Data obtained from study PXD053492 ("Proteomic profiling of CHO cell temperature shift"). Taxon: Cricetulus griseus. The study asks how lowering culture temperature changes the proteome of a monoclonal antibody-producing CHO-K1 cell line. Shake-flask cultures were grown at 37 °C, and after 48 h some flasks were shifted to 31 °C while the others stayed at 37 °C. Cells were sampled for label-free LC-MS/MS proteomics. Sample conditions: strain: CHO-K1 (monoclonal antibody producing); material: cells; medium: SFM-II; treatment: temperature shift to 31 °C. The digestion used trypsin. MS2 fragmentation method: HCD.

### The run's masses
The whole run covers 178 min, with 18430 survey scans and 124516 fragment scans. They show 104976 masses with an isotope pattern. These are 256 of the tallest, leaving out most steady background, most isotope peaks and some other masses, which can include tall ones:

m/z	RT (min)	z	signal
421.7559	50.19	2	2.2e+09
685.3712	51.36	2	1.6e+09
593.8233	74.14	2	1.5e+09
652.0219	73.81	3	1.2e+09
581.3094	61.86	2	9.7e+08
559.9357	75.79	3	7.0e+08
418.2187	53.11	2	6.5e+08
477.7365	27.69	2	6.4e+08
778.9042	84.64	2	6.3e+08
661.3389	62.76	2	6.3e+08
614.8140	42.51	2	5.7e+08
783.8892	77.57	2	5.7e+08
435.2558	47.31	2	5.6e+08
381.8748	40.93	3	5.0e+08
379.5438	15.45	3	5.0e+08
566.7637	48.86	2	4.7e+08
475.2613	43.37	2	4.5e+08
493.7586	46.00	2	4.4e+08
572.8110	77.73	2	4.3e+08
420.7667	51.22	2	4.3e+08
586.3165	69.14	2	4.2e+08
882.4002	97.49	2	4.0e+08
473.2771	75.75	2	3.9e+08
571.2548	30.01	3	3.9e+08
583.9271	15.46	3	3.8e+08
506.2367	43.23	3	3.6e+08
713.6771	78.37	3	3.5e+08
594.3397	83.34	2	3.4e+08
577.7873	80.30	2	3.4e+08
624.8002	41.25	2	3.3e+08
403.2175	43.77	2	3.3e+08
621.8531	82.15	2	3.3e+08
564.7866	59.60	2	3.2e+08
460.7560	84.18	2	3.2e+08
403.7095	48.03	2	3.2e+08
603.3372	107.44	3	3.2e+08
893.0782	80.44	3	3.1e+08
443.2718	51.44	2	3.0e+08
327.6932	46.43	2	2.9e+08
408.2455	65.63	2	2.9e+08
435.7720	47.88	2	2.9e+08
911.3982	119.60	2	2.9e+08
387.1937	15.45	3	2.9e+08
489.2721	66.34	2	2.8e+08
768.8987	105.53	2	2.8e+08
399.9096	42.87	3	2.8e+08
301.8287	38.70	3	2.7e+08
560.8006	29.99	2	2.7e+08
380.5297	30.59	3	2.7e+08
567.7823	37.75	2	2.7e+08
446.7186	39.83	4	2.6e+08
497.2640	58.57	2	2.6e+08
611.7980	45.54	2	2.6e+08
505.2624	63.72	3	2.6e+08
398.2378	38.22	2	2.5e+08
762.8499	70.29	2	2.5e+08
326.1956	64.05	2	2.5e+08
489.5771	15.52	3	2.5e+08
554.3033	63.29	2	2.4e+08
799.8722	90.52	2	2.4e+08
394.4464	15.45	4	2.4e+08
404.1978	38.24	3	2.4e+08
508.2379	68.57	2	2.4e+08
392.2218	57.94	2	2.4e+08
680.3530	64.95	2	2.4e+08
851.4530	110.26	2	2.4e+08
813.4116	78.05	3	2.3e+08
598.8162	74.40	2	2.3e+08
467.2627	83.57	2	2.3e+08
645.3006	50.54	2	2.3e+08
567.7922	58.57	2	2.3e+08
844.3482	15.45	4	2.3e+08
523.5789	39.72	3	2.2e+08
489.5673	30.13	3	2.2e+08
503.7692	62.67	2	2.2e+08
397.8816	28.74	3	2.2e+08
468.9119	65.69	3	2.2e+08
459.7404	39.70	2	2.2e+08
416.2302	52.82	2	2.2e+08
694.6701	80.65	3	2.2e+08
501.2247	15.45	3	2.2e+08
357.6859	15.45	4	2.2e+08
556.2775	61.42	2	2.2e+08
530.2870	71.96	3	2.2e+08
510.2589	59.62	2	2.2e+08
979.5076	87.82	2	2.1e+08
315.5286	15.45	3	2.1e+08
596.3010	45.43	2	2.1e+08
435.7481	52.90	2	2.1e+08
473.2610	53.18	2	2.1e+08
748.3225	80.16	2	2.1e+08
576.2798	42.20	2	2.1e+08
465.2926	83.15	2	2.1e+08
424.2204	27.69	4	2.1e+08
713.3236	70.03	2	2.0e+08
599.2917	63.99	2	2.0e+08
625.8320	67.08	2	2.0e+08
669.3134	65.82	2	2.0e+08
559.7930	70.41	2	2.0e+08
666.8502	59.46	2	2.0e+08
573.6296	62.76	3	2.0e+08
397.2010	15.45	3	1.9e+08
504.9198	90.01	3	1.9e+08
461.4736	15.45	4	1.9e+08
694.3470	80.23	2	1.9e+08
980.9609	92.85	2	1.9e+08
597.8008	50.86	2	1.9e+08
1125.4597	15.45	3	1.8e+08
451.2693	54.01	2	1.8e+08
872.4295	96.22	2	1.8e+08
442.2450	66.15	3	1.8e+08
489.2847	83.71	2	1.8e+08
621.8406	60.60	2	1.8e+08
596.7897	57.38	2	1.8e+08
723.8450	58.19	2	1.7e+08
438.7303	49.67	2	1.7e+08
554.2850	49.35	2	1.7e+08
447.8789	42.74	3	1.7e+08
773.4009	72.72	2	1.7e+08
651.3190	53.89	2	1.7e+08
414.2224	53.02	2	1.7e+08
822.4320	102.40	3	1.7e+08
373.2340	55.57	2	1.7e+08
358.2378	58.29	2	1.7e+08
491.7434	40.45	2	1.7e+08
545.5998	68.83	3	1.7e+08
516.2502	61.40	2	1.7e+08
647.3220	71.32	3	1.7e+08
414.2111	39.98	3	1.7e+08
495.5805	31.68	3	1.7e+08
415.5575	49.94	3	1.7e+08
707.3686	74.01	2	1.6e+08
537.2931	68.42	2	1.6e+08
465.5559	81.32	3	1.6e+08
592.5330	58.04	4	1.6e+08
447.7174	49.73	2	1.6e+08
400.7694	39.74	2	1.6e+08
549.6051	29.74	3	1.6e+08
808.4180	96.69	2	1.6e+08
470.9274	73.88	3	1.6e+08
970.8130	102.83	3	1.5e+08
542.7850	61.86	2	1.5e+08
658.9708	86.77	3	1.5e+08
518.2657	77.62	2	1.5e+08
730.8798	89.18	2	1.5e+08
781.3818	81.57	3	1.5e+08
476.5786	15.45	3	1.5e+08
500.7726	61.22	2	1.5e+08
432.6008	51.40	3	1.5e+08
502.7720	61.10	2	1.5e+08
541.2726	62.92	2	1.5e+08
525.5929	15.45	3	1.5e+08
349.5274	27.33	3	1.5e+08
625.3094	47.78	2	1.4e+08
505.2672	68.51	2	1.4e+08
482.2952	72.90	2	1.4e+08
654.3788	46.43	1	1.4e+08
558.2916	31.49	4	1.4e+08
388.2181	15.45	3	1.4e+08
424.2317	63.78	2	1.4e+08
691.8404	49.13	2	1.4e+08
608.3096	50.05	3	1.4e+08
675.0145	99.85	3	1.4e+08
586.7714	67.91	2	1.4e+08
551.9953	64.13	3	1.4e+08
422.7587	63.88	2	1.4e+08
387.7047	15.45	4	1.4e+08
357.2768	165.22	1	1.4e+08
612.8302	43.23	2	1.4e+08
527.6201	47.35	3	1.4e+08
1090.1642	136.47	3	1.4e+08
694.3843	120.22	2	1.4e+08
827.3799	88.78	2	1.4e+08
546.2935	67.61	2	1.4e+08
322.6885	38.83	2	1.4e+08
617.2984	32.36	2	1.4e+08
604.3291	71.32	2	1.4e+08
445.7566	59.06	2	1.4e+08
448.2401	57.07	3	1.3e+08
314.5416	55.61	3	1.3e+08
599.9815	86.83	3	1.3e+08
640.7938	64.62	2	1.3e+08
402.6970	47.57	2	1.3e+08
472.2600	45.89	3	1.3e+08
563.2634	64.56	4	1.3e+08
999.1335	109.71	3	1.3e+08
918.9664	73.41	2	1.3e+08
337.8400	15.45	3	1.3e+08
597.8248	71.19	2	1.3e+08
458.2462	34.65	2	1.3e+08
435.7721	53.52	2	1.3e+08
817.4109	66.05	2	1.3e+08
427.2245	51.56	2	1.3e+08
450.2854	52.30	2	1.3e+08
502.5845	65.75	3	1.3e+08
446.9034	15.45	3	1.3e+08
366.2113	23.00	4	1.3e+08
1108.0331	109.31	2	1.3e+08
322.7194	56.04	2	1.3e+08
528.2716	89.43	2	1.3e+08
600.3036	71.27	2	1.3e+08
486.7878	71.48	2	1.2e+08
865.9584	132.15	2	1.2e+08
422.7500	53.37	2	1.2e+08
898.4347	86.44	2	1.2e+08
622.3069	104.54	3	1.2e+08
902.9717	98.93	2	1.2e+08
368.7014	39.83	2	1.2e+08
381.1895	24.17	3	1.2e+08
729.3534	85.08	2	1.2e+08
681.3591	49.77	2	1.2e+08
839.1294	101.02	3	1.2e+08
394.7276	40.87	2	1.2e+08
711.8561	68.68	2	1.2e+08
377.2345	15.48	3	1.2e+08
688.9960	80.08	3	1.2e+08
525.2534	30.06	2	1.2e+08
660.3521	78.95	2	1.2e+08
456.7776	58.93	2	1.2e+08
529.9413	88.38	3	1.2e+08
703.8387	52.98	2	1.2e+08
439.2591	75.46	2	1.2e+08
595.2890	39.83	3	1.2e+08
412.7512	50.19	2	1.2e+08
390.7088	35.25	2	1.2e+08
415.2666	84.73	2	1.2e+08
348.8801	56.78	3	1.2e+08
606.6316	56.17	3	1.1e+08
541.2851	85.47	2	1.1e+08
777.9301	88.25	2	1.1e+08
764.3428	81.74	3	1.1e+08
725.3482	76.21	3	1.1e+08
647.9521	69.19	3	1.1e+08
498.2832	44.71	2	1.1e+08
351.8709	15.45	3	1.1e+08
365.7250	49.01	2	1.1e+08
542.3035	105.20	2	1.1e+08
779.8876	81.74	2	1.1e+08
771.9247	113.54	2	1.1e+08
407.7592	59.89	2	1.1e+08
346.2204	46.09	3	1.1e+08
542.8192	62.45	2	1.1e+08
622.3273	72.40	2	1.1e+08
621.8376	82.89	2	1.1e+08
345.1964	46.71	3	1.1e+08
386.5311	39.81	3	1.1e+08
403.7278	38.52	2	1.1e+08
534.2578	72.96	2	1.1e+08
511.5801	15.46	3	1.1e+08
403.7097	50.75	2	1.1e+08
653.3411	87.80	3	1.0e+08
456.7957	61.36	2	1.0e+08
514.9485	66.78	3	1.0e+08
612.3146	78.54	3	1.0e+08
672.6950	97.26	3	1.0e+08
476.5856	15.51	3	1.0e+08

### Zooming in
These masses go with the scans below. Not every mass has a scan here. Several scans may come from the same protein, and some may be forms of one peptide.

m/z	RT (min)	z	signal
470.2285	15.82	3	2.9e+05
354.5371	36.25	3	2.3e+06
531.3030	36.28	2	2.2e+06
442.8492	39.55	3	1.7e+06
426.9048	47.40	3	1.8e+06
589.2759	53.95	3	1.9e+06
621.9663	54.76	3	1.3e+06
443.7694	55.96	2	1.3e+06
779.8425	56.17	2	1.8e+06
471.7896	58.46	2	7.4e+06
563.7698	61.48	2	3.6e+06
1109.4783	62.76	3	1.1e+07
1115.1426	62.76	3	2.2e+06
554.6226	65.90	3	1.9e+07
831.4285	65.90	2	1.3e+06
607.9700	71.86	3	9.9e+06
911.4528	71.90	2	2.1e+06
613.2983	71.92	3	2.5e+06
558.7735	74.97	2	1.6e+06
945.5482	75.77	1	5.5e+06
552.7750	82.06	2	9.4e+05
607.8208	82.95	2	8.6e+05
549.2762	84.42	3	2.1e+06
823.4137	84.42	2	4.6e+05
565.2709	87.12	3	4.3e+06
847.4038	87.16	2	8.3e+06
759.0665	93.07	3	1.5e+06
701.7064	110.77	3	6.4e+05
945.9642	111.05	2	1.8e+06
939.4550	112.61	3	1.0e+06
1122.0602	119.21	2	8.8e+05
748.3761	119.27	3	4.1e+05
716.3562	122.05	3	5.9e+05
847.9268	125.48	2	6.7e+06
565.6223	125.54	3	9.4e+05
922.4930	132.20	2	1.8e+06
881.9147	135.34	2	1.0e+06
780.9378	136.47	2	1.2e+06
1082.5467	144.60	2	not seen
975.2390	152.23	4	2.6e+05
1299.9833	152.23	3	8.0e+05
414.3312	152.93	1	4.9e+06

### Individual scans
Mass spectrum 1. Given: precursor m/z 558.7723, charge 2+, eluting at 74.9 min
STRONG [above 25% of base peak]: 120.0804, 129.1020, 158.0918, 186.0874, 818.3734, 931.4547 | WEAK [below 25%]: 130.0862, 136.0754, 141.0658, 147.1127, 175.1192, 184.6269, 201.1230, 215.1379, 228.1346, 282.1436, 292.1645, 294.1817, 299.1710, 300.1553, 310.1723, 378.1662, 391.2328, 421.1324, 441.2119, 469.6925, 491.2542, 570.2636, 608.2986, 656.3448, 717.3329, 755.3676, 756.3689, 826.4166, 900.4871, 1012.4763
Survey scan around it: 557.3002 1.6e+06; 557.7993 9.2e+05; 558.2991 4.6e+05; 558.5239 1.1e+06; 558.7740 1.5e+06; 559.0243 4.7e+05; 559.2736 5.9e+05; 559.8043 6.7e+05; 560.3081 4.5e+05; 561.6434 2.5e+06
Leading candidate: NALTFEMYK 99%
From: Enoyl-CoA delta isomerase 2 (H671_3g10498, A0A061I6T9)
Peak labels:
imm(F): 120.0804
y1-H2O: 129.1020
y1-NH3: 130.0862
imm(Y): 136.0754
y1: 147.1127
a2: 158.0918
b2: 186.0874
int. LT: 215.1379
b3-NH3: 282.1436
y2-H2O: 292.1645
b3: 299.1710
y2: 310.1723
int. TFE: 378.1662
y3: 441.2119
y4: 570.2636
y5: 717.3329
y6: 818.3734
y7: 931.4547

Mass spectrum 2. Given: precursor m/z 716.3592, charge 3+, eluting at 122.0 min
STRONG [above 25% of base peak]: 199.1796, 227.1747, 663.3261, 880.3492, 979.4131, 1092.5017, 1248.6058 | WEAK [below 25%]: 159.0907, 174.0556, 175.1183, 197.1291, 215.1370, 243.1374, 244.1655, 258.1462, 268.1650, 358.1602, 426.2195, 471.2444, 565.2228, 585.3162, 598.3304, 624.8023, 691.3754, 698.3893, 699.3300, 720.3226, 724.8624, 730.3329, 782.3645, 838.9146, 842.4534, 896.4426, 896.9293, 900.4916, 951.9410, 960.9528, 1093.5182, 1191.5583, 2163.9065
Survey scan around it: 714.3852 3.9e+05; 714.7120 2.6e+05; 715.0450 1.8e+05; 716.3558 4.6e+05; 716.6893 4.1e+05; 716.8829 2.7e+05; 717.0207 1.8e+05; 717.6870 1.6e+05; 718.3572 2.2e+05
Leading candidate: ILEDLDSLGVLVC[Carbamidomethyl]YMHNR 99%
From: Acyl-coenzyme A thioesterase 9, mitochondrial (Acot9, G3I903)
Peak labels:
y1: 175.1183
a2: 199.1796
b2: 227.1747
int. SLG: 258.1462
int. LED: 358.1602
y3: 426.2195
b4: 471.2444
y10++: 624.8023
y5: 720.3226
y12++: 724.8624
y13++: 782.3645
y14++: 838.9146
y6: 880.3492
y15++: 896.4426
y16-H2O++: 951.9410
y16++: 960.9528
y7: 979.4131
y8: 1092.5017
y9: 1191.5583
y10: 1248.6058

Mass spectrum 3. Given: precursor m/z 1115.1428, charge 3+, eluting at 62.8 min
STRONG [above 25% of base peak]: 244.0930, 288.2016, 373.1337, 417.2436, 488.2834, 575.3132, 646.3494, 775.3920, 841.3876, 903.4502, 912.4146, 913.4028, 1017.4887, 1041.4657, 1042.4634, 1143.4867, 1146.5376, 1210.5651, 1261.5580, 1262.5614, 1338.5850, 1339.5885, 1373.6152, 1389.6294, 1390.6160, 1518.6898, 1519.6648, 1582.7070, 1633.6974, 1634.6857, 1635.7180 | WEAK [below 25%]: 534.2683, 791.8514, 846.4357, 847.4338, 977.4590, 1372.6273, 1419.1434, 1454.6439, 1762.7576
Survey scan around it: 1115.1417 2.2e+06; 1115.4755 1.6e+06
Leading candidate: TAM[Oxidation]STPHVAEPAENEQDEQDENGAEASAELR isolated at M+1 75%; alternatively TAM[Oxidation]STPHVAEPAEN[Deamidated]EQDEQDENGAEASAELR 5%; alternatively TAM[Oxidation]STPHVAEPAENEQDEQ[Deamidated]DENGAEASAELR 5%
From: Moesin (Msn, A0A8C2N5H4)
Peak labels, taking the likeliest candidate:
int. EN: 244.0930
y2: 288.2016
int. ENE: 373.1337
y3: 417.2436
y4: 488.2834
int. PHVAE: 534.2683
y5: 575.3132
y6: 646.3494
y7: 775.3920
b8: 841.3876
y8: 846.4357
y8 13C: 847.4338
y9: 903.4502
b9: 912.4146
b10-CH4SO: 977.4590
y10: 1017.4887
b10: 1041.4657
b10 13C: 1042.4634
y11: 1146.5376
y12: 1261.5580
y12 13C: 1262.5614
b13: 1338.5850
b13 13C: 1339.5885
y13: 1389.6294
y14: 1518.6898
y15: 1633.6974

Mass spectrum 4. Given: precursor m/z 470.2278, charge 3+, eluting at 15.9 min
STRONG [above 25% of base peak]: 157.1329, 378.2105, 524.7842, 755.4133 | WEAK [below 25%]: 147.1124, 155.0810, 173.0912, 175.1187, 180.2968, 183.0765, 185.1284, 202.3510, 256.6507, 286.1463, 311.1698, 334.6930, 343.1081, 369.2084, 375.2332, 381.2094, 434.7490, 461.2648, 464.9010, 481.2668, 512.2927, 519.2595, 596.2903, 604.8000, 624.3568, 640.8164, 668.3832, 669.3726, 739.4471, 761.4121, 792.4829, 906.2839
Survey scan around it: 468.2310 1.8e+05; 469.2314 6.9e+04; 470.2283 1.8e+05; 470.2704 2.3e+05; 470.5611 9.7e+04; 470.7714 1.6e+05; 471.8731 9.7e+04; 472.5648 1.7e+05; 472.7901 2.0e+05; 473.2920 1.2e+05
Leading candidate: EAC[Carbamidomethyl]SSIHVNHVR 99%
From: Acyl-coenzyme A thioesterase 9, mitochondrial (Acot9, G3I903)
Peak labels:
a2: 173.0912
y1: 175.1187
b2-H2O: 183.0765
b3-H2O: 343.1081
y6++: 381.2094
y8++: 481.2668
y9++: 524.7842
y10-NH3++: 596.2903
y10++: 604.8000
y5: 624.3568
y6: 761.4121

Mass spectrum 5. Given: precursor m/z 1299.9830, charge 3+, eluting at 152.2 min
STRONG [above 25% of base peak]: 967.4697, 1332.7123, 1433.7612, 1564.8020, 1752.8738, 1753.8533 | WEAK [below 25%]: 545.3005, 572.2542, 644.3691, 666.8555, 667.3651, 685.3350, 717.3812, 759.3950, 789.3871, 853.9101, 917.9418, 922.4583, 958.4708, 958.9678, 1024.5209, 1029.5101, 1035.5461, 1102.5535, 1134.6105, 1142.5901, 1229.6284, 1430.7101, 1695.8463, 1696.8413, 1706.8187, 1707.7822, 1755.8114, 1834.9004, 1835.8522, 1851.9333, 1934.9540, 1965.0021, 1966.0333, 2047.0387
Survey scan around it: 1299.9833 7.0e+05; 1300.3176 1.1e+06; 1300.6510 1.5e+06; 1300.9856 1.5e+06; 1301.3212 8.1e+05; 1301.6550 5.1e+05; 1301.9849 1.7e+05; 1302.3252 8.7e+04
Leading candidate: DLIDDLKSELSSNFEQVIVGMMTPTVLYDVQELR 99%
From: Annexin (Anxa4, A0A8C2LTE8)
Peak labels:
y4: 545.3005
b5: 572.2542
y5: 644.3691
y11++: 666.8555
b6: 685.3350
y12++: 717.3812
y6: 759.3950
b14++: 789.3871
b15++: 853.9101
b16++: 917.9418
y7: 922.4583
b17-H2O++: 958.4708
b17-NH3++: 958.9678
b17++: 967.4697
b9: 1029.5101
y8: 1035.5461
y9: 1134.6105
b10: 1142.5901
b11: 1229.6284
y11: 1332.7123
b13: 1430.7101
y12: 1433.7612
y13: 1564.8020
y14: 1695.8463
y14 13C: 1696.8413
b15: 1706.8187
y15: 1752.8738
b16: 1834.9004
y16: 1851.9333
y17: 1965.0021
b18: 2047.0387

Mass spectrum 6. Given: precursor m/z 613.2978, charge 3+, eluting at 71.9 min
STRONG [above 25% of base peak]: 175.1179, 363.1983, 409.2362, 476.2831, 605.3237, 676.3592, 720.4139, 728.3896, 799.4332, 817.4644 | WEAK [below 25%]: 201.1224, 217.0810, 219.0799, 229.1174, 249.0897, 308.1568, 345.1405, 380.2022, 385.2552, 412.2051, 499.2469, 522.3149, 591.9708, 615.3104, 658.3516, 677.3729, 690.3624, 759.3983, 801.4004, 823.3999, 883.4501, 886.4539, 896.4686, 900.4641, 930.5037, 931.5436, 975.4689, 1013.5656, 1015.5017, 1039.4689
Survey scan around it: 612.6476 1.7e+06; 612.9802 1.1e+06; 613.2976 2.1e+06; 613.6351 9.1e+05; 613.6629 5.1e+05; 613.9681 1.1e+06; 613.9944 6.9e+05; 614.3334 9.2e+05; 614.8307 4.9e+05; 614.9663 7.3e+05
Leading candidate: KTQEQLASEM[Oxidation]AELTSR 99%
From: Moesin (Msn, A0A8C2N5H4)
Peak labels:
y1: 175.1179
int. SE: 217.0810
int. M[Oxidation]A: 219.0799
b5++: 308.1568
y3: 363.1983
y7-CH4SO++: 380.2022
y7++: 412.2051
y4: 476.2831
b9-H2O++: 499.2469
precursor-CH4SO+++: 591.9708
y5: 605.3237
b5: 615.3104
y6-H2O: 658.3516
y6: 676.3592
b6: 728.3896
y7-CH4SO: 759.3983
b7: 799.4332
y7: 823.3999
b8: 886.4539
y9-CH4SO: 975.4689
b9: 1015.5017
y9: 1039.4689
Likely also present: AASDIAM[Oxidation]TELPPTHPIR, 3+, precursor 612.65. Ions: b4 345.1405, y3 385.2552, y4 522.3149, y6 720.4139, y7 817.4644

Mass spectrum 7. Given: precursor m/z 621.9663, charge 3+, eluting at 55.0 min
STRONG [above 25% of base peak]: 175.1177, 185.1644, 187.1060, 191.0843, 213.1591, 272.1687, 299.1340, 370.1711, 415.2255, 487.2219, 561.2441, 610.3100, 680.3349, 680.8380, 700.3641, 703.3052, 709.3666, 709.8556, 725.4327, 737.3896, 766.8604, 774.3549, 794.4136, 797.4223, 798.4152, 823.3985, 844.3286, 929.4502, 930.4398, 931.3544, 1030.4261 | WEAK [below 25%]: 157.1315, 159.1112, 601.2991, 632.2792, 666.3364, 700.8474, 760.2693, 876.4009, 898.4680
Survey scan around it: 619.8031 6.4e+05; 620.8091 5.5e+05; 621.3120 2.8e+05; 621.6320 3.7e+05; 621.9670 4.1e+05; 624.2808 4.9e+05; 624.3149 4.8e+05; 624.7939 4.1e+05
Leading candidate: IW[Dioxidation]DPTPSHTPAGAATPGR 40%
From: Splicing factor 3B subunit 1 (Sf3b1, G3HL16), if the peptide is right
Peak labels:
y1: 175.1177
y13-H2O++: 601.2991
y13++: 610.3100
y8: 700.3641
y15-NH3++: 700.8474
y9: 797.4223
y10: 898.4680

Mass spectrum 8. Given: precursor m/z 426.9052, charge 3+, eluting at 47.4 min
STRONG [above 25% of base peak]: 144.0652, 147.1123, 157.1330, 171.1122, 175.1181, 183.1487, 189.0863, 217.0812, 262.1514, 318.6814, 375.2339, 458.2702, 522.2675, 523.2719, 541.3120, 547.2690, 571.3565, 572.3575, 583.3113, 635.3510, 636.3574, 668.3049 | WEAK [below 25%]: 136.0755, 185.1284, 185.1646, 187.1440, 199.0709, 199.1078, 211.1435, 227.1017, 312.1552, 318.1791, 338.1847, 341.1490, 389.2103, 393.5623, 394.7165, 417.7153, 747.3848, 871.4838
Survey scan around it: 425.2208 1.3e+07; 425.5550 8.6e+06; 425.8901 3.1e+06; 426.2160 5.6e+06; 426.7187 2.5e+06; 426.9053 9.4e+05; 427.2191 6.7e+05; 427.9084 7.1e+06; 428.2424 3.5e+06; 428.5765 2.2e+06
Leading candidate: IPEDQHSLLVK 90%
From: E3 UFM1-protein ligase 1 (Ufl1, A0A8C2LM00)
Peak labels:
y1: 147.1123
a2: 183.1487
b2: 211.1435
y10+++: 389.2103
y10++: 583.3113

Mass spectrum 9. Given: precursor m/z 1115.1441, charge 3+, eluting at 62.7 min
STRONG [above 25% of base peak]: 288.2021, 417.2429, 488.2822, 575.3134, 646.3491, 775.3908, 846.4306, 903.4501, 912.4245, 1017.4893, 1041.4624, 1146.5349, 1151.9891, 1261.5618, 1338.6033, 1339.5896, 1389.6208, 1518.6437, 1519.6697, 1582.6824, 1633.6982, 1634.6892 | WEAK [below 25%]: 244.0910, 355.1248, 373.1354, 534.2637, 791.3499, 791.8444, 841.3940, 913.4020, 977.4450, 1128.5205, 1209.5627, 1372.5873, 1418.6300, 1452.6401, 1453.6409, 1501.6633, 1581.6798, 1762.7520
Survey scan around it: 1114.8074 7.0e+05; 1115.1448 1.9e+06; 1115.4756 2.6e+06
Leading candidate: TAM[Oxidation]STPHVAEPAENEQDEQDENGAEASAELR isolated at M+1 85%; alternatively TAM[Oxidation]STPHVAEPAENEQ[Deamidated]DEQDENGAEASAELR 5%
From: Moesin (Msn, A0A8C2N5H4)
Peak labels, taking the likeliest candidate:
int. EN: 244.0910
y2: 288.2021
int. ENE-H2O: 355.1248
int. ENE: 373.1354
y3: 417.2429
y4: 488.2822
int. PHVAE: 534.2637
y5: 575.3134
y6: 646.3491
y7: 775.3908
b15++: 791.3499
b15++ 13C: 791.8444
b8: 841.3940
y8: 846.4306
y9: 903.4501
b9: 912.4245
y10: 1017.4893
b10: 1041.4624
y11-H2O: 1128.5205
y11: 1146.5349
b12: 1209.5627
y12: 1261.5618
b13: 1338.6033
y13-NH3: 1372.5873
y13: 1389.6208
b14: 1452.6401
b14 13C: 1453.6409
b15: 1581.6798
b15 13C: 1582.6824
y15: 1633.6982
y15 13C: 1634.6892

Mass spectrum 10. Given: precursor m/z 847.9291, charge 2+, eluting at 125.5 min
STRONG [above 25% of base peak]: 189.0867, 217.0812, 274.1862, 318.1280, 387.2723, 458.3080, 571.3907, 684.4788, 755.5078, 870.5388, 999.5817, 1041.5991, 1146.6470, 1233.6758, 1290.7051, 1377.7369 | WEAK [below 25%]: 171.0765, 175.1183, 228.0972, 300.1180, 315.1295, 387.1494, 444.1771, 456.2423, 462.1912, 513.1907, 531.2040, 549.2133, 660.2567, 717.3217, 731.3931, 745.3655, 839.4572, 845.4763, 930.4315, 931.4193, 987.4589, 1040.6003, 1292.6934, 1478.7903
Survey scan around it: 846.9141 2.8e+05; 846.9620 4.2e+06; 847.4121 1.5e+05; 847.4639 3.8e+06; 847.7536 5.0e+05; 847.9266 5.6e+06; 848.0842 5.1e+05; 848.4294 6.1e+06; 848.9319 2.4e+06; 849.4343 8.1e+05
Leading candidate: SETSGSFEDALLAIVR 99%
From: Annexin (Anxa4, A0A8C2LTE8)
Peak labels:
y1: 175.1183
a2: 189.0867
b2: 217.0812
y2: 274.1862
b3-H2O: 300.1180
b3: 318.1280
b4-H2O: 387.1494
y3: 387.2723
b5-H2O: 444.1771
y4: 458.3080
b6-H2O: 531.2040
b6: 549.2133
y5: 571.3907
y6: 684.4788
y7: 755.5078
y8: 870.5388
y9: 999.5817
y10: 1146.6470
y11: 1233.6758
y12: 1290.7051
y13: 1377.7369
y14: 1478.7903

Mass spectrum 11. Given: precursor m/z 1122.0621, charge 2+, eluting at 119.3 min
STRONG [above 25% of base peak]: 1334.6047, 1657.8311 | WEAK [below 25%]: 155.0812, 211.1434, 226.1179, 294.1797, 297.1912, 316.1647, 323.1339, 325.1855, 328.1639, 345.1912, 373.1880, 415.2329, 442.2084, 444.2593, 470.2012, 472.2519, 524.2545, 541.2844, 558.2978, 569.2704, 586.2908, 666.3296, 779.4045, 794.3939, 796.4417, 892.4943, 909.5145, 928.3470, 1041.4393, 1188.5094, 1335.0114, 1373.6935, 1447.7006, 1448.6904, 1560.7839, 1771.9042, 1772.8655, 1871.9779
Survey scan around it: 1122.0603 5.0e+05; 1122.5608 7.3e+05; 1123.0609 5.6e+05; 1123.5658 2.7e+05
Leading candidate: GPAFVNPLIPENAEEEELFK 99%
From: Acyl-coenzyme A thioesterase 9, mitochondrial (Acot9, G3I903)
Peak labels:
b2: 155.0812
int. PL: 211.1434
b3: 226.1179
y2: 294.1797
int. PAF: 316.1647
int. NPL: 325.1855
a4: 345.1912
b4: 373.1880
int. PAFV: 415.2329
a5: 444.2593
b5: 472.2519
b6-NH3: 569.2704
b6: 586.2908
b7-NH3: 666.3296
b8-NH3: 779.4045
y6: 794.3939
b8: 796.4417
b9-NH3: 892.4943
b9: 909.5145
y11: 1334.6047
y12: 1447.7006
y13: 1560.7839
y14: 1657.8311
y15: 1771.9042

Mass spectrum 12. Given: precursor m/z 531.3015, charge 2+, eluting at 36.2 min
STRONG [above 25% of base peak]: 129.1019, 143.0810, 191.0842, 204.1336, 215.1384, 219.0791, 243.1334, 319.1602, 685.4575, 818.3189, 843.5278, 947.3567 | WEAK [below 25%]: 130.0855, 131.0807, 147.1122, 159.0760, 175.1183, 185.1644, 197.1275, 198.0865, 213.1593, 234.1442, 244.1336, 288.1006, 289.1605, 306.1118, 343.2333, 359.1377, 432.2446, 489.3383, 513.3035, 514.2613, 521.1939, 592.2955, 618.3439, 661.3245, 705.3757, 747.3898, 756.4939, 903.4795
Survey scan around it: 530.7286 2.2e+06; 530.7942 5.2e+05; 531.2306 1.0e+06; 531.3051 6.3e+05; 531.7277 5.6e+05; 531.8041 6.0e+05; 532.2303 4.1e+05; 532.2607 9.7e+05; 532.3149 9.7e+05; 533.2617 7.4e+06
Leading candidate: SMSAPVTLKK 99%
From: Acyl-coenzyme A thioesterase 9, mitochondrial (Acot9, G3I903)
Peak labels:
y1-H2O: 129.1019
y1-NH3: 130.0855
y1: 147.1122
a2: 191.0842
b2: 219.0791
b3-H2O: 288.1006
b3: 306.1118
y6++: 343.2333
b4-H2O: 359.1377
y4: 489.3383
y6: 685.4575
y7: 756.4939
y8: 843.5278

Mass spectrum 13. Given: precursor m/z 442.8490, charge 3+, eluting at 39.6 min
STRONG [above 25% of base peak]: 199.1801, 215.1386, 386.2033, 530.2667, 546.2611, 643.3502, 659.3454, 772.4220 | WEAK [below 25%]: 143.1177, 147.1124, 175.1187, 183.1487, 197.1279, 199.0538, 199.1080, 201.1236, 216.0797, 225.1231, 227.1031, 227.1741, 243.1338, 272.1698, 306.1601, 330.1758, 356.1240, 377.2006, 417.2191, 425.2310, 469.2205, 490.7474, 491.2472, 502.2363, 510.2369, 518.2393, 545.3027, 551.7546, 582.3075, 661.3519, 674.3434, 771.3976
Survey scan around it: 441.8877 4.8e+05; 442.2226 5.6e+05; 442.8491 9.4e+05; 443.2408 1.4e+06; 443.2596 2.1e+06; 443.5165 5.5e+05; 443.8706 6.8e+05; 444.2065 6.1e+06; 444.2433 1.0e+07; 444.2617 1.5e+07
Leading candidate: C[Carbamidomethyl]M[Oxidation]GNHELYMR 80%
From: Moesin (Msn, A0A8C2N5H4), if the peptide is right
Peak labels:
y1: 175.1187
y2: 306.1601
y3: 469.2205
y8++: 510.2369
y4: 582.3075

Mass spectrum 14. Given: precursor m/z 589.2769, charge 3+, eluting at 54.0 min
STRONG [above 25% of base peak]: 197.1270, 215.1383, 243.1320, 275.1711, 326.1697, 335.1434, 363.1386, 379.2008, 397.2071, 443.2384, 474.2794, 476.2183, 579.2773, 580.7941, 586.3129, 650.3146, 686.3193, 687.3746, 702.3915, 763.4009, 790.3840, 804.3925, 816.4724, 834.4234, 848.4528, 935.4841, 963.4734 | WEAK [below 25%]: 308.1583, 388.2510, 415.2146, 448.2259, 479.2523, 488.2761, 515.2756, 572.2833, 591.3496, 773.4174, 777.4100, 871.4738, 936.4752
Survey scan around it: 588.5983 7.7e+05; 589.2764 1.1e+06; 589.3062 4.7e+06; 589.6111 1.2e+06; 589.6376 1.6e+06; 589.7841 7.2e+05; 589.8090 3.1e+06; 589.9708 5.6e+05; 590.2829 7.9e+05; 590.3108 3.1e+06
Leading candidate: RASQQDFENAMNQVK 60%
From: Enoyl-CoA delta isomerase 2 (H671_3g10498, A0A061I6T9), if the peptide is right
Peak labels:
b4: 443.2384
y4: 488.2761
b6: 686.3193
y7: 804.3925

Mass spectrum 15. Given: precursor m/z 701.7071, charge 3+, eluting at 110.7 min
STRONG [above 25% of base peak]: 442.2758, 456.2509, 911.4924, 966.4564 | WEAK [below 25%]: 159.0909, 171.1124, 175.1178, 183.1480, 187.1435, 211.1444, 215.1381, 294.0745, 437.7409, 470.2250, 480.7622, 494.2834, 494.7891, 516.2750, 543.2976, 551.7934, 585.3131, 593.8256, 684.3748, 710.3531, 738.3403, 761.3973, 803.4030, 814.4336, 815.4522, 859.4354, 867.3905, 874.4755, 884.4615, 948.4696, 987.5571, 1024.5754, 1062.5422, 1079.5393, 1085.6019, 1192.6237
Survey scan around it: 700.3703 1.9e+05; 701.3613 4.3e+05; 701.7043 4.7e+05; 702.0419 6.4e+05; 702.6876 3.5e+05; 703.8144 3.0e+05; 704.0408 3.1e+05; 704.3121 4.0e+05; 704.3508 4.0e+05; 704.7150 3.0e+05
Leading candidate: MKDSYIEVLLPLGSDPGLR 90%
From: Acyl-coenzyme A thioesterase 9, mitochondrial (Acot9, G3I903)
Peak labels:
int. LG: 171.1124
y1: 175.1178
int. LP-CO: 183.1480
int. LP: 211.1444
y4: 442.2758
y9++: 456.2509
int. PLGSD: 470.2250
a6: 710.3531
b6: 738.3403
y8: 814.4336
b7: 867.3905
y9: 911.4924
b8: 966.4564
y10: 1024.5754
b9: 1079.5393
b10: 1192.6237

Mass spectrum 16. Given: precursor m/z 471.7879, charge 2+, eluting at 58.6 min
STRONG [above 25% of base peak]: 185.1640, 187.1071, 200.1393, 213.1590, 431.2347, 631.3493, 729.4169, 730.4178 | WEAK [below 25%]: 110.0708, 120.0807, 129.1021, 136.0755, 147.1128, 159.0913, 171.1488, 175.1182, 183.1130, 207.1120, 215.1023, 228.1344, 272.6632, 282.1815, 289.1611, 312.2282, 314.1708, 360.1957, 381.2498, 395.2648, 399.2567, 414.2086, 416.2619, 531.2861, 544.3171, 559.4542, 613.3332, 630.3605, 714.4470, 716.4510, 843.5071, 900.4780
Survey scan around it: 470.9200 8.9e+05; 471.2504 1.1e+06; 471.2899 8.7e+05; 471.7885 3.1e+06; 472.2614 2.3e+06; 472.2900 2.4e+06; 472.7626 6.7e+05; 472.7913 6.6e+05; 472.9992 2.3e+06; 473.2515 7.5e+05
Leading candidate: VLVSLAAGGR 99%
From: Annexin (Anxa4, A0A8C2LTE8)
Peak labels:
y1: 175.1182
a2: 185.1640
int. VS: 187.1071
b2: 213.1590
y6++: 272.6632
y3: 289.1611
b3: 312.2282
y4: 360.1957
b4-H2O: 381.2498
b4: 399.2567
y5-NH3: 414.2086
y5: 431.2347
y6: 544.3171
y7-H2O: 613.3332
y7: 631.3493
y8: 730.4178
y9: 843.5071

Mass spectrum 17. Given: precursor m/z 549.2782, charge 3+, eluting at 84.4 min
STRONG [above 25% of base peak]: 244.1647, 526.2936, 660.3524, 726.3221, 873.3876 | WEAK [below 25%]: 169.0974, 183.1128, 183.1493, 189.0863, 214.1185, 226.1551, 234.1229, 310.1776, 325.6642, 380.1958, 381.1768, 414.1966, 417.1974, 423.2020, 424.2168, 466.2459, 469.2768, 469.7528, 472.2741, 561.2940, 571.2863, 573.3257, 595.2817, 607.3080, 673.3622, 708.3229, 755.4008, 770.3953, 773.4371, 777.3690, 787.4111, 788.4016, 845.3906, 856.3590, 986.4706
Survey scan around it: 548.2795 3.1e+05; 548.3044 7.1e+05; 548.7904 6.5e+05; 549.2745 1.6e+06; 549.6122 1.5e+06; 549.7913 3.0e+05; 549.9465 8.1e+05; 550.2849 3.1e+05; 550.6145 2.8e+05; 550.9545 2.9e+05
Leading candidate: NTIHEMFLSTLDPK 99%
From: Acyl-coenzyme A thioesterase 9, mitochondrial (Acot9, G3I903)
Peak labels:
int. ST: 189.0863
y2-H2O: 226.1551
y2: 244.1647
int. STLD: 417.1974
y4: 472.2741
y5: 573.3257
b5: 595.2817
y6: 660.3524
b6: 726.3221
y7: 773.4371
a7: 845.3906
b7-NH3: 856.3590
b7: 873.3876
b8: 986.4706

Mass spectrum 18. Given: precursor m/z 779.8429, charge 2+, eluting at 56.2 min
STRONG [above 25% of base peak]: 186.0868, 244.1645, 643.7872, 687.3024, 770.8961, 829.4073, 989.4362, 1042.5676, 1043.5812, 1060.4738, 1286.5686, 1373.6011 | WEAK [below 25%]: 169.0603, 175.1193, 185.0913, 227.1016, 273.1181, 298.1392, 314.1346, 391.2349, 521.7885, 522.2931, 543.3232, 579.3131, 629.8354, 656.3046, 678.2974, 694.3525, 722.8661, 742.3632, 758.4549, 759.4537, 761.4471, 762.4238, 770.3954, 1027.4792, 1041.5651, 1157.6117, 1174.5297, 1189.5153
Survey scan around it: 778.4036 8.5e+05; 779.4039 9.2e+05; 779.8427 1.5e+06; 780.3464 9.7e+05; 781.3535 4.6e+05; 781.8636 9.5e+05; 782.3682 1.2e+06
Leading candidate: GQSPEAC[Carbamidomethyl]SSYTFPK 99%
From: Enoyl-CoA delta isomerase 2 (H671_3g10498, A0A061I6T9)
Peak labels:
b2-NH3: 169.0603
int. SP: 185.0913
b2: 186.0868
int. PE: 227.1016
y2: 244.1645
b3: 273.1181
int. PEA: 298.1392
int. SPE: 314.1346
y3: 391.2349
y11++: 643.7872
y12-H2O++: 678.2974
y12++: 687.3024
y7: 829.4073
y8: 989.4362
y9: 1060.4738
y10: 1189.5153
y11: 1286.5686
y12: 1373.6011

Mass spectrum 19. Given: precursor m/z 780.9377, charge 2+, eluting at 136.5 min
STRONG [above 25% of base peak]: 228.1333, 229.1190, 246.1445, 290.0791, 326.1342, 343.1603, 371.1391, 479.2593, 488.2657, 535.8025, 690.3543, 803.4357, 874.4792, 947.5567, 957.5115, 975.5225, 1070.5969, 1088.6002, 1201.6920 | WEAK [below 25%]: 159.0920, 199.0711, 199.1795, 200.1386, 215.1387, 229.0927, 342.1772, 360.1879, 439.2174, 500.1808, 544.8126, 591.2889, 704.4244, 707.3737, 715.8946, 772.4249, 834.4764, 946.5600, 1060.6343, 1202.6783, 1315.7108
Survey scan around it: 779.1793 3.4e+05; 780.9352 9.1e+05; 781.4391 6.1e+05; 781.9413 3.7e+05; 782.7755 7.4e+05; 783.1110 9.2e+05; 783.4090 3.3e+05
Leading candidate: AIGPHDVLATLLNNL 99%
From: Splicing factor 3B subunit 1 (Sf3b1, G3HL16)
Peak labels:
int. TL: 215.1387
y2-H2O: 228.1333
int. NN: 229.0927
y2-NH3: 229.1190
y2: 246.1445
y3-H2O: 342.1772
y3-NH3: 343.1603
y3: 360.1879
b10-H2O++: 479.2593
b10++: 488.2657
b11-H2O++: 535.8025
b11++: 544.8126
b6: 591.2889
b7: 690.3543
precursor-NH3++: 772.4249
b8: 803.4357
b9: 874.4792
b10-H2O: 957.5115
b10: 975.5225
b11-H2O: 1070.5969
b11: 1088.6002
b12: 1201.6920

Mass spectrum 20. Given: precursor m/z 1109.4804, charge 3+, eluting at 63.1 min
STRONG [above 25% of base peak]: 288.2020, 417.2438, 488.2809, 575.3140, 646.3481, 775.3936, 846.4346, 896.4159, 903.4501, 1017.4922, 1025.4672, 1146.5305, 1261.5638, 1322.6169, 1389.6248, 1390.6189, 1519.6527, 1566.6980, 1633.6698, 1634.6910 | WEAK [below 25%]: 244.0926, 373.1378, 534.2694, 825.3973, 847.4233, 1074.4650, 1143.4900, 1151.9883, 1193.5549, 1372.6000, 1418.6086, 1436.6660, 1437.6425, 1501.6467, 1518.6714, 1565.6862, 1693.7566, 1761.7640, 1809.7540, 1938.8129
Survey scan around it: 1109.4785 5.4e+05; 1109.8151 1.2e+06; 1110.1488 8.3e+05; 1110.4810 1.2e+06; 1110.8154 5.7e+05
Leading candidate: TAMSTPHVAEPAENEQDEQDENGAEASAELR 99%
From: Moesin (Msn, A0A8C2N5H4)
Peak labels:
int. EN: 244.0926
y2: 288.2020
y3: 417.2438
y4: 488.2809
int. PHVAE: 534.2694
y5: 575.3140
y6: 646.3481
y7: 775.3936
b8: 825.3973
y8: 846.4346
b9: 896.4159
y9: 903.4501
y10: 1017.4922
b10: 1025.4672
y11: 1146.5305
b12: 1193.5549
y12: 1261.5638
b13: 1322.6169
y13-NH3: 1372.6000
y13: 1389.6248
y13 13C: 1390.6189
b14-H2O: 1418.6086
b14: 1436.6660
y14-NH3: 1501.6467
y14: 1518.6714
b15: 1565.6862
b15 13C: 1566.6980
y15: 1633.6698
b16: 1693.7566
y16: 1761.7640

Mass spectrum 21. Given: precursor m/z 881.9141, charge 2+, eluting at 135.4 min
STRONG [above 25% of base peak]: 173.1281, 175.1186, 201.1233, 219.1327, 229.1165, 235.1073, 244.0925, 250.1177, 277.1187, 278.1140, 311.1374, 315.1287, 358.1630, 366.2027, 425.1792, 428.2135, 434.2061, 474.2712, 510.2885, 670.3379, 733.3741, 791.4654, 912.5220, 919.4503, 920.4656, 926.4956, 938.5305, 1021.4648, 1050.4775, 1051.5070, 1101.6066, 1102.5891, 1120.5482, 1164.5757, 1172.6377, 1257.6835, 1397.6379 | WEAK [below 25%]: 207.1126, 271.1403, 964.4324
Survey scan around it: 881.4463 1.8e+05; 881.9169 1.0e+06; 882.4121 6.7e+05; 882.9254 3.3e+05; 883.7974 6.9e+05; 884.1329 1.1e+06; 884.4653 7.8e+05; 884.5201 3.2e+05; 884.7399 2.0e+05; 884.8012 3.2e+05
Leading candidate: IAQDLEMYGVNYFSI 99%
From: Moesin (Msn, A0A8C2N5H4)
Peak labels:
y2-H2O: 201.1233
y2: 219.1327
int. GVN: 271.1403
int. AQD: 315.1287
int. DLE: 358.1630
y3: 366.2027
int. NYF: 425.1792
b4: 428.2135
int. YGVN: 434.2061
b6: 670.3379
b8: 964.4324
b9: 1021.4648
b10: 1120.5482
b12: 1397.6379

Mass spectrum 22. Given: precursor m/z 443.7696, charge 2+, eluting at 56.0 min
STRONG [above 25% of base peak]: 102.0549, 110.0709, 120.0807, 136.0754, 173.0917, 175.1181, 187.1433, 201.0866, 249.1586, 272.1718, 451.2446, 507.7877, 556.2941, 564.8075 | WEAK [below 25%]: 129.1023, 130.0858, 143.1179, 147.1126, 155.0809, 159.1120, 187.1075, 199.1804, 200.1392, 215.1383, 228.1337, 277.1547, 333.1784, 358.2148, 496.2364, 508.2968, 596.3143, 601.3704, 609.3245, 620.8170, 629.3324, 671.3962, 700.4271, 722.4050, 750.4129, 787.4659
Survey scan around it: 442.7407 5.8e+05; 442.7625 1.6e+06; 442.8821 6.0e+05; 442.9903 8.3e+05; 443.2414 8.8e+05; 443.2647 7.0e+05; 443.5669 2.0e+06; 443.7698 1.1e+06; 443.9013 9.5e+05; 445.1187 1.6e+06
Leading candidate: VSVNILNK 90%
From: SID1 transmembrane family member 2 isoform X1 (Sidt2, A0A8C2QL54)
Peak labels:
y1-H2O: 129.1023
y1-NH3: 130.0858
y1: 147.1126
a2: 159.1120
b2: 187.1075
y5: 601.3704
y6: 700.4271
y7: 787.4659

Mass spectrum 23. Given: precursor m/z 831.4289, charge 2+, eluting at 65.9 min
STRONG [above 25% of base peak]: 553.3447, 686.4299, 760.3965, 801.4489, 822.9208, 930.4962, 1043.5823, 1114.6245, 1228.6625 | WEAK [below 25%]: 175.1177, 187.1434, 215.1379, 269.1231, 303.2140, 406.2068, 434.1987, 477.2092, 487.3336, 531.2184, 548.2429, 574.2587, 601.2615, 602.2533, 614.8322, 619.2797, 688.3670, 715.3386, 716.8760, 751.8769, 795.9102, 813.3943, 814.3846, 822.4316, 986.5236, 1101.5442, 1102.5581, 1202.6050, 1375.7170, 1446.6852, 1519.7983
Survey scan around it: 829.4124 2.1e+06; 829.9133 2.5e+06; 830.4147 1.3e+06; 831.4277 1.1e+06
Leading candidate: AASGFNAIEDAQALRK 99%
From: Annexin (Anxa4, A0A8C2LTE8)
Peak labels:
b4-H2O: 269.1231
y2: 303.2140
a5: 406.2068
b5: 434.1987
y4: 487.3336
b6-NH3: 531.2184
b6: 548.2429
b7-H2O: 601.2615
b7-NH3: 602.2533
y11++: 614.8322
b7: 619.2797
y6: 686.4299
y12++: 688.3670
b8-NH3: 715.3386
y13++: 716.8760
y14-NH3++: 751.8769
y14++: 760.3965
y15++: 795.9102
y7: 801.4489
precursor-H2O++: 822.4316
precursor-NH3++: 822.9208
y8: 930.4962
y9: 1043.5823
y10: 1114.6245
y11: 1228.6625
y12: 1375.7170
y14: 1519.7983

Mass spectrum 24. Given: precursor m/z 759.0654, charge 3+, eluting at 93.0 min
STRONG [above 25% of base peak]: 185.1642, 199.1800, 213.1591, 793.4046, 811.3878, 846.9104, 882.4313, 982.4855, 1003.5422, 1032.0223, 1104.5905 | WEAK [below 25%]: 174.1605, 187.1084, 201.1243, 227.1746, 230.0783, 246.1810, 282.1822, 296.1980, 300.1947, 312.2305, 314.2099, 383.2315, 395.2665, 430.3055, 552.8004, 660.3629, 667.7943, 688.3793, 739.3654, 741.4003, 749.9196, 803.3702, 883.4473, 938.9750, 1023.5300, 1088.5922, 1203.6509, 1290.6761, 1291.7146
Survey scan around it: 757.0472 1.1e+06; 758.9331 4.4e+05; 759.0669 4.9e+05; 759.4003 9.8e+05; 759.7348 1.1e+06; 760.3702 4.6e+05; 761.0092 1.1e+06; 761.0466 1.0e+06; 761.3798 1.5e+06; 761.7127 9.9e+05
Against scan 16, this peptide measures about 1332.61 Da heavier. Recurring here: scan 16's b2 and b3. Shifted by that mass, divided by the ion's charge: that scan's y6++ to 938.9750 (y18++ here).
Leading candidate: VLVSLAAGGRDEGNYLDDALVK 90%
From: Annexin (Anxa4, A0A8C2LTE8)
Peak labels:
a2: 185.1642
int. VS: 187.1084
int. SL: 201.1243
b2: 213.1591
y2: 246.1810
b3: 312.2305
y4: 430.3055
y6: 660.3629
y15++: 811.3878
y16++: 846.9104
y17++: 882.4313
y18++: 938.9750
y19++: 982.4855
y20++: 1032.0223

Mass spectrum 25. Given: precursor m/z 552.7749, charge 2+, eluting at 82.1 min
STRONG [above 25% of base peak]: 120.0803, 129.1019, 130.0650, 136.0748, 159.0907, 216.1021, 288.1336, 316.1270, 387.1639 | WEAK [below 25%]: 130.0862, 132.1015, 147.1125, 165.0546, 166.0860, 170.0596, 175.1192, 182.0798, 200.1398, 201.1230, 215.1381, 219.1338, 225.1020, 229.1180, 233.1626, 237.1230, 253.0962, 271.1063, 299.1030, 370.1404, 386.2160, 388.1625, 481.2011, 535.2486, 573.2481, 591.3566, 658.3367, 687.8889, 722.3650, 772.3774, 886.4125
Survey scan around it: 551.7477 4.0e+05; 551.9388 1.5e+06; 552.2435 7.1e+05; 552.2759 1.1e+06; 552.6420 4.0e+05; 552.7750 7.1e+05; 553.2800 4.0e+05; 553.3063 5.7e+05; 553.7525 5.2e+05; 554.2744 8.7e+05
Leading candidate: AKWEAWNSL 75%
From: Enoyl-CoA delta isomerase 2 (H671_3g10498, A0A061I6T9), if the peptide is right
Peak labels:
y1: 132.1015
imm(W): 159.0907
b2: 200.1398
y2-H2O: 201.1230
y2: 219.1338
b3: 386.2160
b6: 772.3774
b7: 886.4125

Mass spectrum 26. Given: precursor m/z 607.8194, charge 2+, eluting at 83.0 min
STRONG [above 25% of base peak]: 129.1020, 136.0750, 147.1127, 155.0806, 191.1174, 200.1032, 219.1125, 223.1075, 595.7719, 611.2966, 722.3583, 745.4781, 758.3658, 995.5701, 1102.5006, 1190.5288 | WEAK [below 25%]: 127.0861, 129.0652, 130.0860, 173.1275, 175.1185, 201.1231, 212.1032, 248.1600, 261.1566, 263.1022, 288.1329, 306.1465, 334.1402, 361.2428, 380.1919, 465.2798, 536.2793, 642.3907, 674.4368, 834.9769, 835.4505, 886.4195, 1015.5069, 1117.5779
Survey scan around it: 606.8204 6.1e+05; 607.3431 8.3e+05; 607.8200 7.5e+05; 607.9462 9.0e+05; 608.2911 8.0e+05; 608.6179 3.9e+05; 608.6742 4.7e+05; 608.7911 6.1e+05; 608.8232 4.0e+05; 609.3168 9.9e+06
Leading candidate: no reliable match

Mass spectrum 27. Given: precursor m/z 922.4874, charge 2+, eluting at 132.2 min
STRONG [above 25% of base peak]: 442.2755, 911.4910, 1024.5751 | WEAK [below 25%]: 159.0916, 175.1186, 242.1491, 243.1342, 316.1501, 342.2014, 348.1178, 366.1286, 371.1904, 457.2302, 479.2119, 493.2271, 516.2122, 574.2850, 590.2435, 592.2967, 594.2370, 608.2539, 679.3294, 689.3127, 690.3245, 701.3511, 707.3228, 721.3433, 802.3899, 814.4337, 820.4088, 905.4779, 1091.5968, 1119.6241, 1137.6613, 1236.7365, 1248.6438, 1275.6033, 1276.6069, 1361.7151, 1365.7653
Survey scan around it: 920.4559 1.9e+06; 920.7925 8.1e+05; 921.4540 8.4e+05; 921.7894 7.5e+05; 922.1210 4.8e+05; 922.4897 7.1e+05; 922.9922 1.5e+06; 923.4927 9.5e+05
Against scan 15, this peptide measures about 259.14 Da lighter. Recurring here: scan 15's y1, y4, y8, y9 and y10. Moved by the same mass: that scan's b6 to 479.2119 (b4 here), b7 to 608.2539 (b5 here), b8 to 707.3228 (b6 here), b9 to 820.4088 (b7 here).
Leading candidate: DSYIEVLLPLGSDPGLR 99%
From: Acyl-coenzyme A thioesterase 9, mitochondrial (Acot9, G3I903)
Peak labels:
y1: 175.1186
int. IE: 243.1342
int. IEV: 342.2014
b3-H2O: 348.1178
b3: 366.1286
y4: 442.2755
b4: 479.2119
int. SYIE: 493.2271
b5-H2O: 590.2435
b5: 608.2539
a6: 679.3294
b6-H2O: 689.3127
y7: 701.3511
b6: 707.3228
b7-H2O: 802.3899
y8: 814.4337
b7: 820.4088
y9: 911.4910
y10: 1024.5751
y11: 1137.6613
y12: 1236.7365
y13: 1365.7653

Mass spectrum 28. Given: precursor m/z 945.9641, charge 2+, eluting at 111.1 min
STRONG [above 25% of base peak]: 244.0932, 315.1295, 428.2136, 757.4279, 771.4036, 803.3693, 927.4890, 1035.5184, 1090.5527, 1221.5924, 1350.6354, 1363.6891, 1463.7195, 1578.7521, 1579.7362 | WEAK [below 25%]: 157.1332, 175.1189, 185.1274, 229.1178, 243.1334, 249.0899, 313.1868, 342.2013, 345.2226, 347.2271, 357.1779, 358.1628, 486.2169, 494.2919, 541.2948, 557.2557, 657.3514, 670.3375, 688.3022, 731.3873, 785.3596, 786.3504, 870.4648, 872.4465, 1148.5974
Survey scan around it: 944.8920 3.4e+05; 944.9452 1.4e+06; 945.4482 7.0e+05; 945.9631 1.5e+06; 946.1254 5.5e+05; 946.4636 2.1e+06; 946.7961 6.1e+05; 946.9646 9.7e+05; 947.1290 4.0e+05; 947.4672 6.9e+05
Compared with scan 21, the neutral mass is about 128.10 Da heavier. The peaks in common include scan 21's b4 and b6. Moved by the same mass: that scan's y2 to 347.2271 (y3 here), y3 to 494.2919 (y4 here).
Leading candidate: IAQDLEMYGVNYFSIK 99%
From: Moesin (Msn, A0A8C2N5H4)
Peak labels:
a2: 157.1332
b2: 185.1274
int. DL: 229.1178
int. LE: 243.1334
int. QD: 244.0932
b3: 313.1868
int. AQD: 315.1295
y3: 347.2271
int. QDL: 357.1779
b4: 428.2136
int. QDLE: 486.2169
y4: 494.2919
b5: 541.2948
y5: 657.3514
b6: 670.3375
y6: 771.4036
y7: 870.4648
y8: 927.4890
y9: 1090.5527
y10: 1221.5924
y11: 1350.6354
y12: 1463.7195
y13: 1578.7521

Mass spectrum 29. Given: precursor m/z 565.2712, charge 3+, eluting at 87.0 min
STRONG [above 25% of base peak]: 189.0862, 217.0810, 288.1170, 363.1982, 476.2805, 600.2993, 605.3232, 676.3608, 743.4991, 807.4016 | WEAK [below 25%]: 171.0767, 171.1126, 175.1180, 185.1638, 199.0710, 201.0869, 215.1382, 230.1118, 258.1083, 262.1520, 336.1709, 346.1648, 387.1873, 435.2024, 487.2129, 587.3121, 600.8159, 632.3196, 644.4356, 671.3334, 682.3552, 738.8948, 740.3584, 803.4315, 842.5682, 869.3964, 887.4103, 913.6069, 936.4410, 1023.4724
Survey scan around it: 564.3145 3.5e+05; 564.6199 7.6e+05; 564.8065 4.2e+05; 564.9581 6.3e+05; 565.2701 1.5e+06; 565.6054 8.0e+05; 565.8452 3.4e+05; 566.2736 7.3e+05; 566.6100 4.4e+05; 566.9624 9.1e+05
Relative to scan 6, this peptide measures about 144.08 Da lighter. Shared peaks include that scan's y1, y3, y4, y5 and y6.
Leading candidate: TQEQLASEMAELTSR 99%
From: Moesin (Msn, A0A8C2N5H4)
Peak labels:
int. TS-H2O: 171.0767
y1: 175.1180
int. TS: 189.0862
int. AE: 201.0869
int. LT: 215.1382
b2: 230.1118
int. QE: 258.1083
y2: 262.1520
y3: 363.1982
y4: 476.2805
b4: 487.2129
y5-H2O: 587.3121
b5: 600.2993
y5: 605.3232
b6: 671.3334
y6: 676.3608
b7-H2O: 740.3584
y7: 807.4016
b8-H2O: 869.3964
b8: 887.4103
y8: 936.4410
y9: 1023.4724
Likely also present: SEAVVAVLLTK, 2+, precursor 565.34. Ions: b2 217.0810, b3 288.1170, b4 387.1873, y6 644.4356, y7 743.4991, y8 842.5682, y9 913.6069

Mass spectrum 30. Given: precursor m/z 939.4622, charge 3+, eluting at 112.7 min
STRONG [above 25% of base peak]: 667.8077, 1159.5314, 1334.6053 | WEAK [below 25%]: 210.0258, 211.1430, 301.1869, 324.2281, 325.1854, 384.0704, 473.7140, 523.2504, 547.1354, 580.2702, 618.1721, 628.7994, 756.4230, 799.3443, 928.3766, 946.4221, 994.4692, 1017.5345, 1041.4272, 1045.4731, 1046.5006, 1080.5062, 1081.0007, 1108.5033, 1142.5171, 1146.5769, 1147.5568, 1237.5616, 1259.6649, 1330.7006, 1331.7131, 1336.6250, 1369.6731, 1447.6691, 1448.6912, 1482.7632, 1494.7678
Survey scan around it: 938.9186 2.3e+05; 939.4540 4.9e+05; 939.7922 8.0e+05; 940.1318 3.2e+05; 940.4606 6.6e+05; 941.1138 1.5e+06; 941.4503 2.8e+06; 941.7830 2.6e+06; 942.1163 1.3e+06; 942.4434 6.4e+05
Compared with scan 11, the neutral mass is about 573.26 Da heavier. The peaks in common include that scan's y11 and y12. Shifted by that mass: scan 11's b4 to 946.4221 (b9 here), b6 to 1159.5314 (b11 here), b8 to 1369.6731 (b13 here), b9 to 1482.7632 (b14 here).
Leading candidate: DSENKGPAFVNPLIPENAEEEELFK 90%
From: Acyl-coenzyme A thioesterase 9, mitochondrial (Acot9, G3I903)
Peak labels:
int. PL: 211.1430
int. PLI: 324.2281
int. NPL: 325.1854
b9++: 473.7140
b10++: 523.2504
b11++: 580.2702
b12++: 628.7994
y11++: 667.8077
b8: 799.3443
b9: 946.4221
y8: 994.4692
y9: 1108.5033
b11-NH3: 1142.5171
b11: 1159.5314
y10: 1237.5616
y11: 1334.6053
b13: 1369.6731
y12: 1447.6691
b14: 1482.7632

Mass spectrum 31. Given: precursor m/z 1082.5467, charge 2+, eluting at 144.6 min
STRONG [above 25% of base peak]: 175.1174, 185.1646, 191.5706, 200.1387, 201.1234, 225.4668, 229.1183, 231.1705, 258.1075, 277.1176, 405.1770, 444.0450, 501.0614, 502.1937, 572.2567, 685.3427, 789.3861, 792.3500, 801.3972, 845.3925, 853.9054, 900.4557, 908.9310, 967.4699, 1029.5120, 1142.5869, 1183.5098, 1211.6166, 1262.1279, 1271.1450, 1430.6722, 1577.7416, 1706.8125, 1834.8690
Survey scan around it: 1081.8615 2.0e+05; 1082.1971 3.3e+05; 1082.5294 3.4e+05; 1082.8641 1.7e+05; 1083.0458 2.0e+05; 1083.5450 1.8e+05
Compared with scan 5, this peptide measures about 1733.85 Da lighter. Recurring here: that scan's b6, b9, b10, b14++, b15, b15++, b16 and b17++.
Leading candidate: DLIDDLKSELSSNFEQVIV 99%
From: Annexin (Anxa4, A0A8C2LTE8)
Peak labels:
a2: 201.1234
b2: 229.1183
y2: 231.1705
int. EQ: 258.1075
int. FE: 277.1176
int. FEQ: 405.1770
b5: 572.2567
b6: 685.3427
b14++: 789.3861
b15-NH3++: 845.3925
b15++: 853.9054
b8: 900.4557
b16-H2O++: 908.9310
b17++: 967.4699
b9: 1029.5120
b10: 1142.5869
b11-H2O: 1211.6166
b15: 1706.8125
b16: 1834.8690

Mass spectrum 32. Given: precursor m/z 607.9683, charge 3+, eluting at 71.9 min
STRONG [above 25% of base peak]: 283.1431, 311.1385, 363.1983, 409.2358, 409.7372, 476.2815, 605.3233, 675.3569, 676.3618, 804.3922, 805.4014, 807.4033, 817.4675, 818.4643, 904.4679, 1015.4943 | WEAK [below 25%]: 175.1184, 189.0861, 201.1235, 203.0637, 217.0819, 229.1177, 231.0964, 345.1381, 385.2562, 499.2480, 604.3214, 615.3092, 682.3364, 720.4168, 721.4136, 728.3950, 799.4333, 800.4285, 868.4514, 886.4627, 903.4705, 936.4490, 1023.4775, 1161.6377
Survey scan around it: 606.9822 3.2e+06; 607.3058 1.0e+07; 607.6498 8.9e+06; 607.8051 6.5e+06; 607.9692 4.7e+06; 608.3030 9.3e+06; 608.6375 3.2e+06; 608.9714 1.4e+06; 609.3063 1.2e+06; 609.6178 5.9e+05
Against scan 6, this peptide measures about 15.99 Da lighter. The peaks in common include scan 6's b7, b8, b9, y1, y3, y4, y5 and y6. Moved by the same mass: scan 6's y7 to 807.4033, y9 to 1023.4775.
Leading candidate: KTQEQLASEMAELTSR 99%
From: Moesin (Msn, A0A8C2N5H4)
Peak labels:
y1: 175.1184
int. TS: 189.0861
int. SE: 217.0819
y3: 363.1983
y4: 476.2815
b9-H2O++: 499.2480
y5: 605.3233
b5: 615.3092
y6: 676.3618
b6: 728.3950
b7: 799.4333
y7: 807.4033
b8-H2O: 868.4514
b8: 886.4627
y8: 936.4490
b9: 1015.4943
y9: 1023.4775
Likely also present: AASDIAMTELPPTHPIR, 3+, precursor 607.31. Ions: b4 345.1381, y3 385.2562, y6 720.4168, y7 817.4675

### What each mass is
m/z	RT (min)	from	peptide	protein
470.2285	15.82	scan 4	EAC[Carbamidomethyl]SSIHVNHVR	Acot9
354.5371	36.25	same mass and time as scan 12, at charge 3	SMSAPVTLKK	Acot9
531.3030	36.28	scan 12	SMSAPVTLKK	Acot9
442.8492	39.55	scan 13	C[Carbamidomethyl]M[Oxidation]GNHELYMR (uncertain)	Msn, if the peptide is right
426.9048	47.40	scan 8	IPEDQHSLLVK	Ufl1
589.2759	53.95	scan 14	RASQQDFENAMNQVK (uncertain)	Enoyl-CoA delta isomerase 2 (A0A061I6T9), if the peptide is right
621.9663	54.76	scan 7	IW[Dioxidation]DPTPSHTPAGAATPGR (only a guess)	Sf3b1, if the peptide is right
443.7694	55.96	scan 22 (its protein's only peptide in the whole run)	VSVNILNK	Sidt2 (rests on one peptide)
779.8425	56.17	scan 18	GQSPEAC[Carbamidomethyl]SSYTFPK	Enoyl-CoA delta isomerase 2 (A0A061I6T9)
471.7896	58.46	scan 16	VLVSLAAGGR	Anxa4
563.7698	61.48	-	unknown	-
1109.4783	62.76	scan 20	TAMSTPHVAEPAENEQDEQDENGAEASAELR	Msn
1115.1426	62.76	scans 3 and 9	TAM[Oxidation]STPHVAEPAENEQDEQDENGAEASAELR isolated at M+1	Msn
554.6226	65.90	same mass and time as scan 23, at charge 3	AASGFNAIEDAQALRK	Anxa4
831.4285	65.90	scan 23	AASGFNAIEDAQALRK	Anxa4
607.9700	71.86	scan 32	KTQEQLASEMAELTSR	Msn
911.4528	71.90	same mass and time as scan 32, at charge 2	KTQEQLASEMAELTSR	Msn
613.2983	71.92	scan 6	KTQEQLASEM[Oxidation]AELTSR	Msn
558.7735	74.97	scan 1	NALTFEMYK	Enoyl-CoA delta isomerase 2 (A0A061I6T9)
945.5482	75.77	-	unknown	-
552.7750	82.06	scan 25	AKWEAWNSL (uncertain)	Enoyl-CoA delta isomerase 2 (A0A061I6T9), if the peptide is right
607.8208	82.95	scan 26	unknown	-
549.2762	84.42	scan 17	NTIHEMFLSTLDPK	Acot9
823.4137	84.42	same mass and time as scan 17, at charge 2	NTIHEMFLSTLDPK	Acot9
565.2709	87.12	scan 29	TQEQLASEMAELTSR	Msn
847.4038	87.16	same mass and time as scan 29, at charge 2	TQEQLASEMAELTSR	Msn
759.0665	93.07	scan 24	VLVSLAAGGRDEGNYLDDALVK	Anxa4
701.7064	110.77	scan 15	MKDSYIEVLLPLGSDPGLR	Acot9
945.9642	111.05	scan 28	IAQDLEMYGVNYFSIK	Msn
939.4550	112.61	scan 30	DSENKGPAFVNPLIPENAEEEELFK	Acot9
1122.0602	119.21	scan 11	GPAFVNPLIPENAEEEELFK	Acot9
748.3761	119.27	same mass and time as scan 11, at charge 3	GPAFVNPLIPENAEEEELFK	Acot9
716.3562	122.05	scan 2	ILEDLDSLGVLVC[Carbamidomethyl]YMHNR	Acot9
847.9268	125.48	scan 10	SETSGSFEDALLAIVR	Anxa4
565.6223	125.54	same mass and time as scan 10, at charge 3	SETSGSFEDALLAIVR	Anxa4
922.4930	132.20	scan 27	DSYIEVLLPLGSDPGLR	Acot9
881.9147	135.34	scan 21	IAQDLEMYGVNYFSI	Msn
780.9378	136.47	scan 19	AIGPHDVLATLLNNL	Sf3b1
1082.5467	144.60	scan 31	DLIDDLKSELSSNFEQVIV	Anxa4
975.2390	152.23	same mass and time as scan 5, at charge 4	DLIDDLKSELSSNFEQVIVGMMTPTVLYDVQELR	Anxa4
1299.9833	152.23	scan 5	DLIDDLKSELSSNFEQVIVGMMTPTVLYDVQELR	Anxa4
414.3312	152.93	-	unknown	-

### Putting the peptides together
- Scans 1 and 18: 2 peptides of Enoyl-CoA delta isomerase 2 (H671_3g10498, A0A061I6T9). These scans cover residues 211-219 and 324-337 of its 442 residues. Scans 14 and 25 may belong here too.
- Scans 2, 4, 11, 12, 15, 17, 27 and 30: 8 peptides of Acyl-coenzyme A thioesterase 9, mitochondrial (Acot9, G3I903). These scans cover residues 39-50, 92-110, 125-142, 217-241, 269-282 and 434-443 of its 449 residues.
- Scans 3, 6, 9, 20, 21, 28, 29 and 32: 5 peptides of Moesin (Msn, A0A8C2N5H4). These scans cover residues 194-209, 412-427 and 465-495 of its 577 residues. Scan 13 may belong here too.
- Scans 5, 10, 16, 23, 24 and 31: 6 peptides of Annexin (Anxa4, A0A8C2LTE8). These scans cover residues 10-25, 63-96, 151-172 and 226-241 of its 319 residues.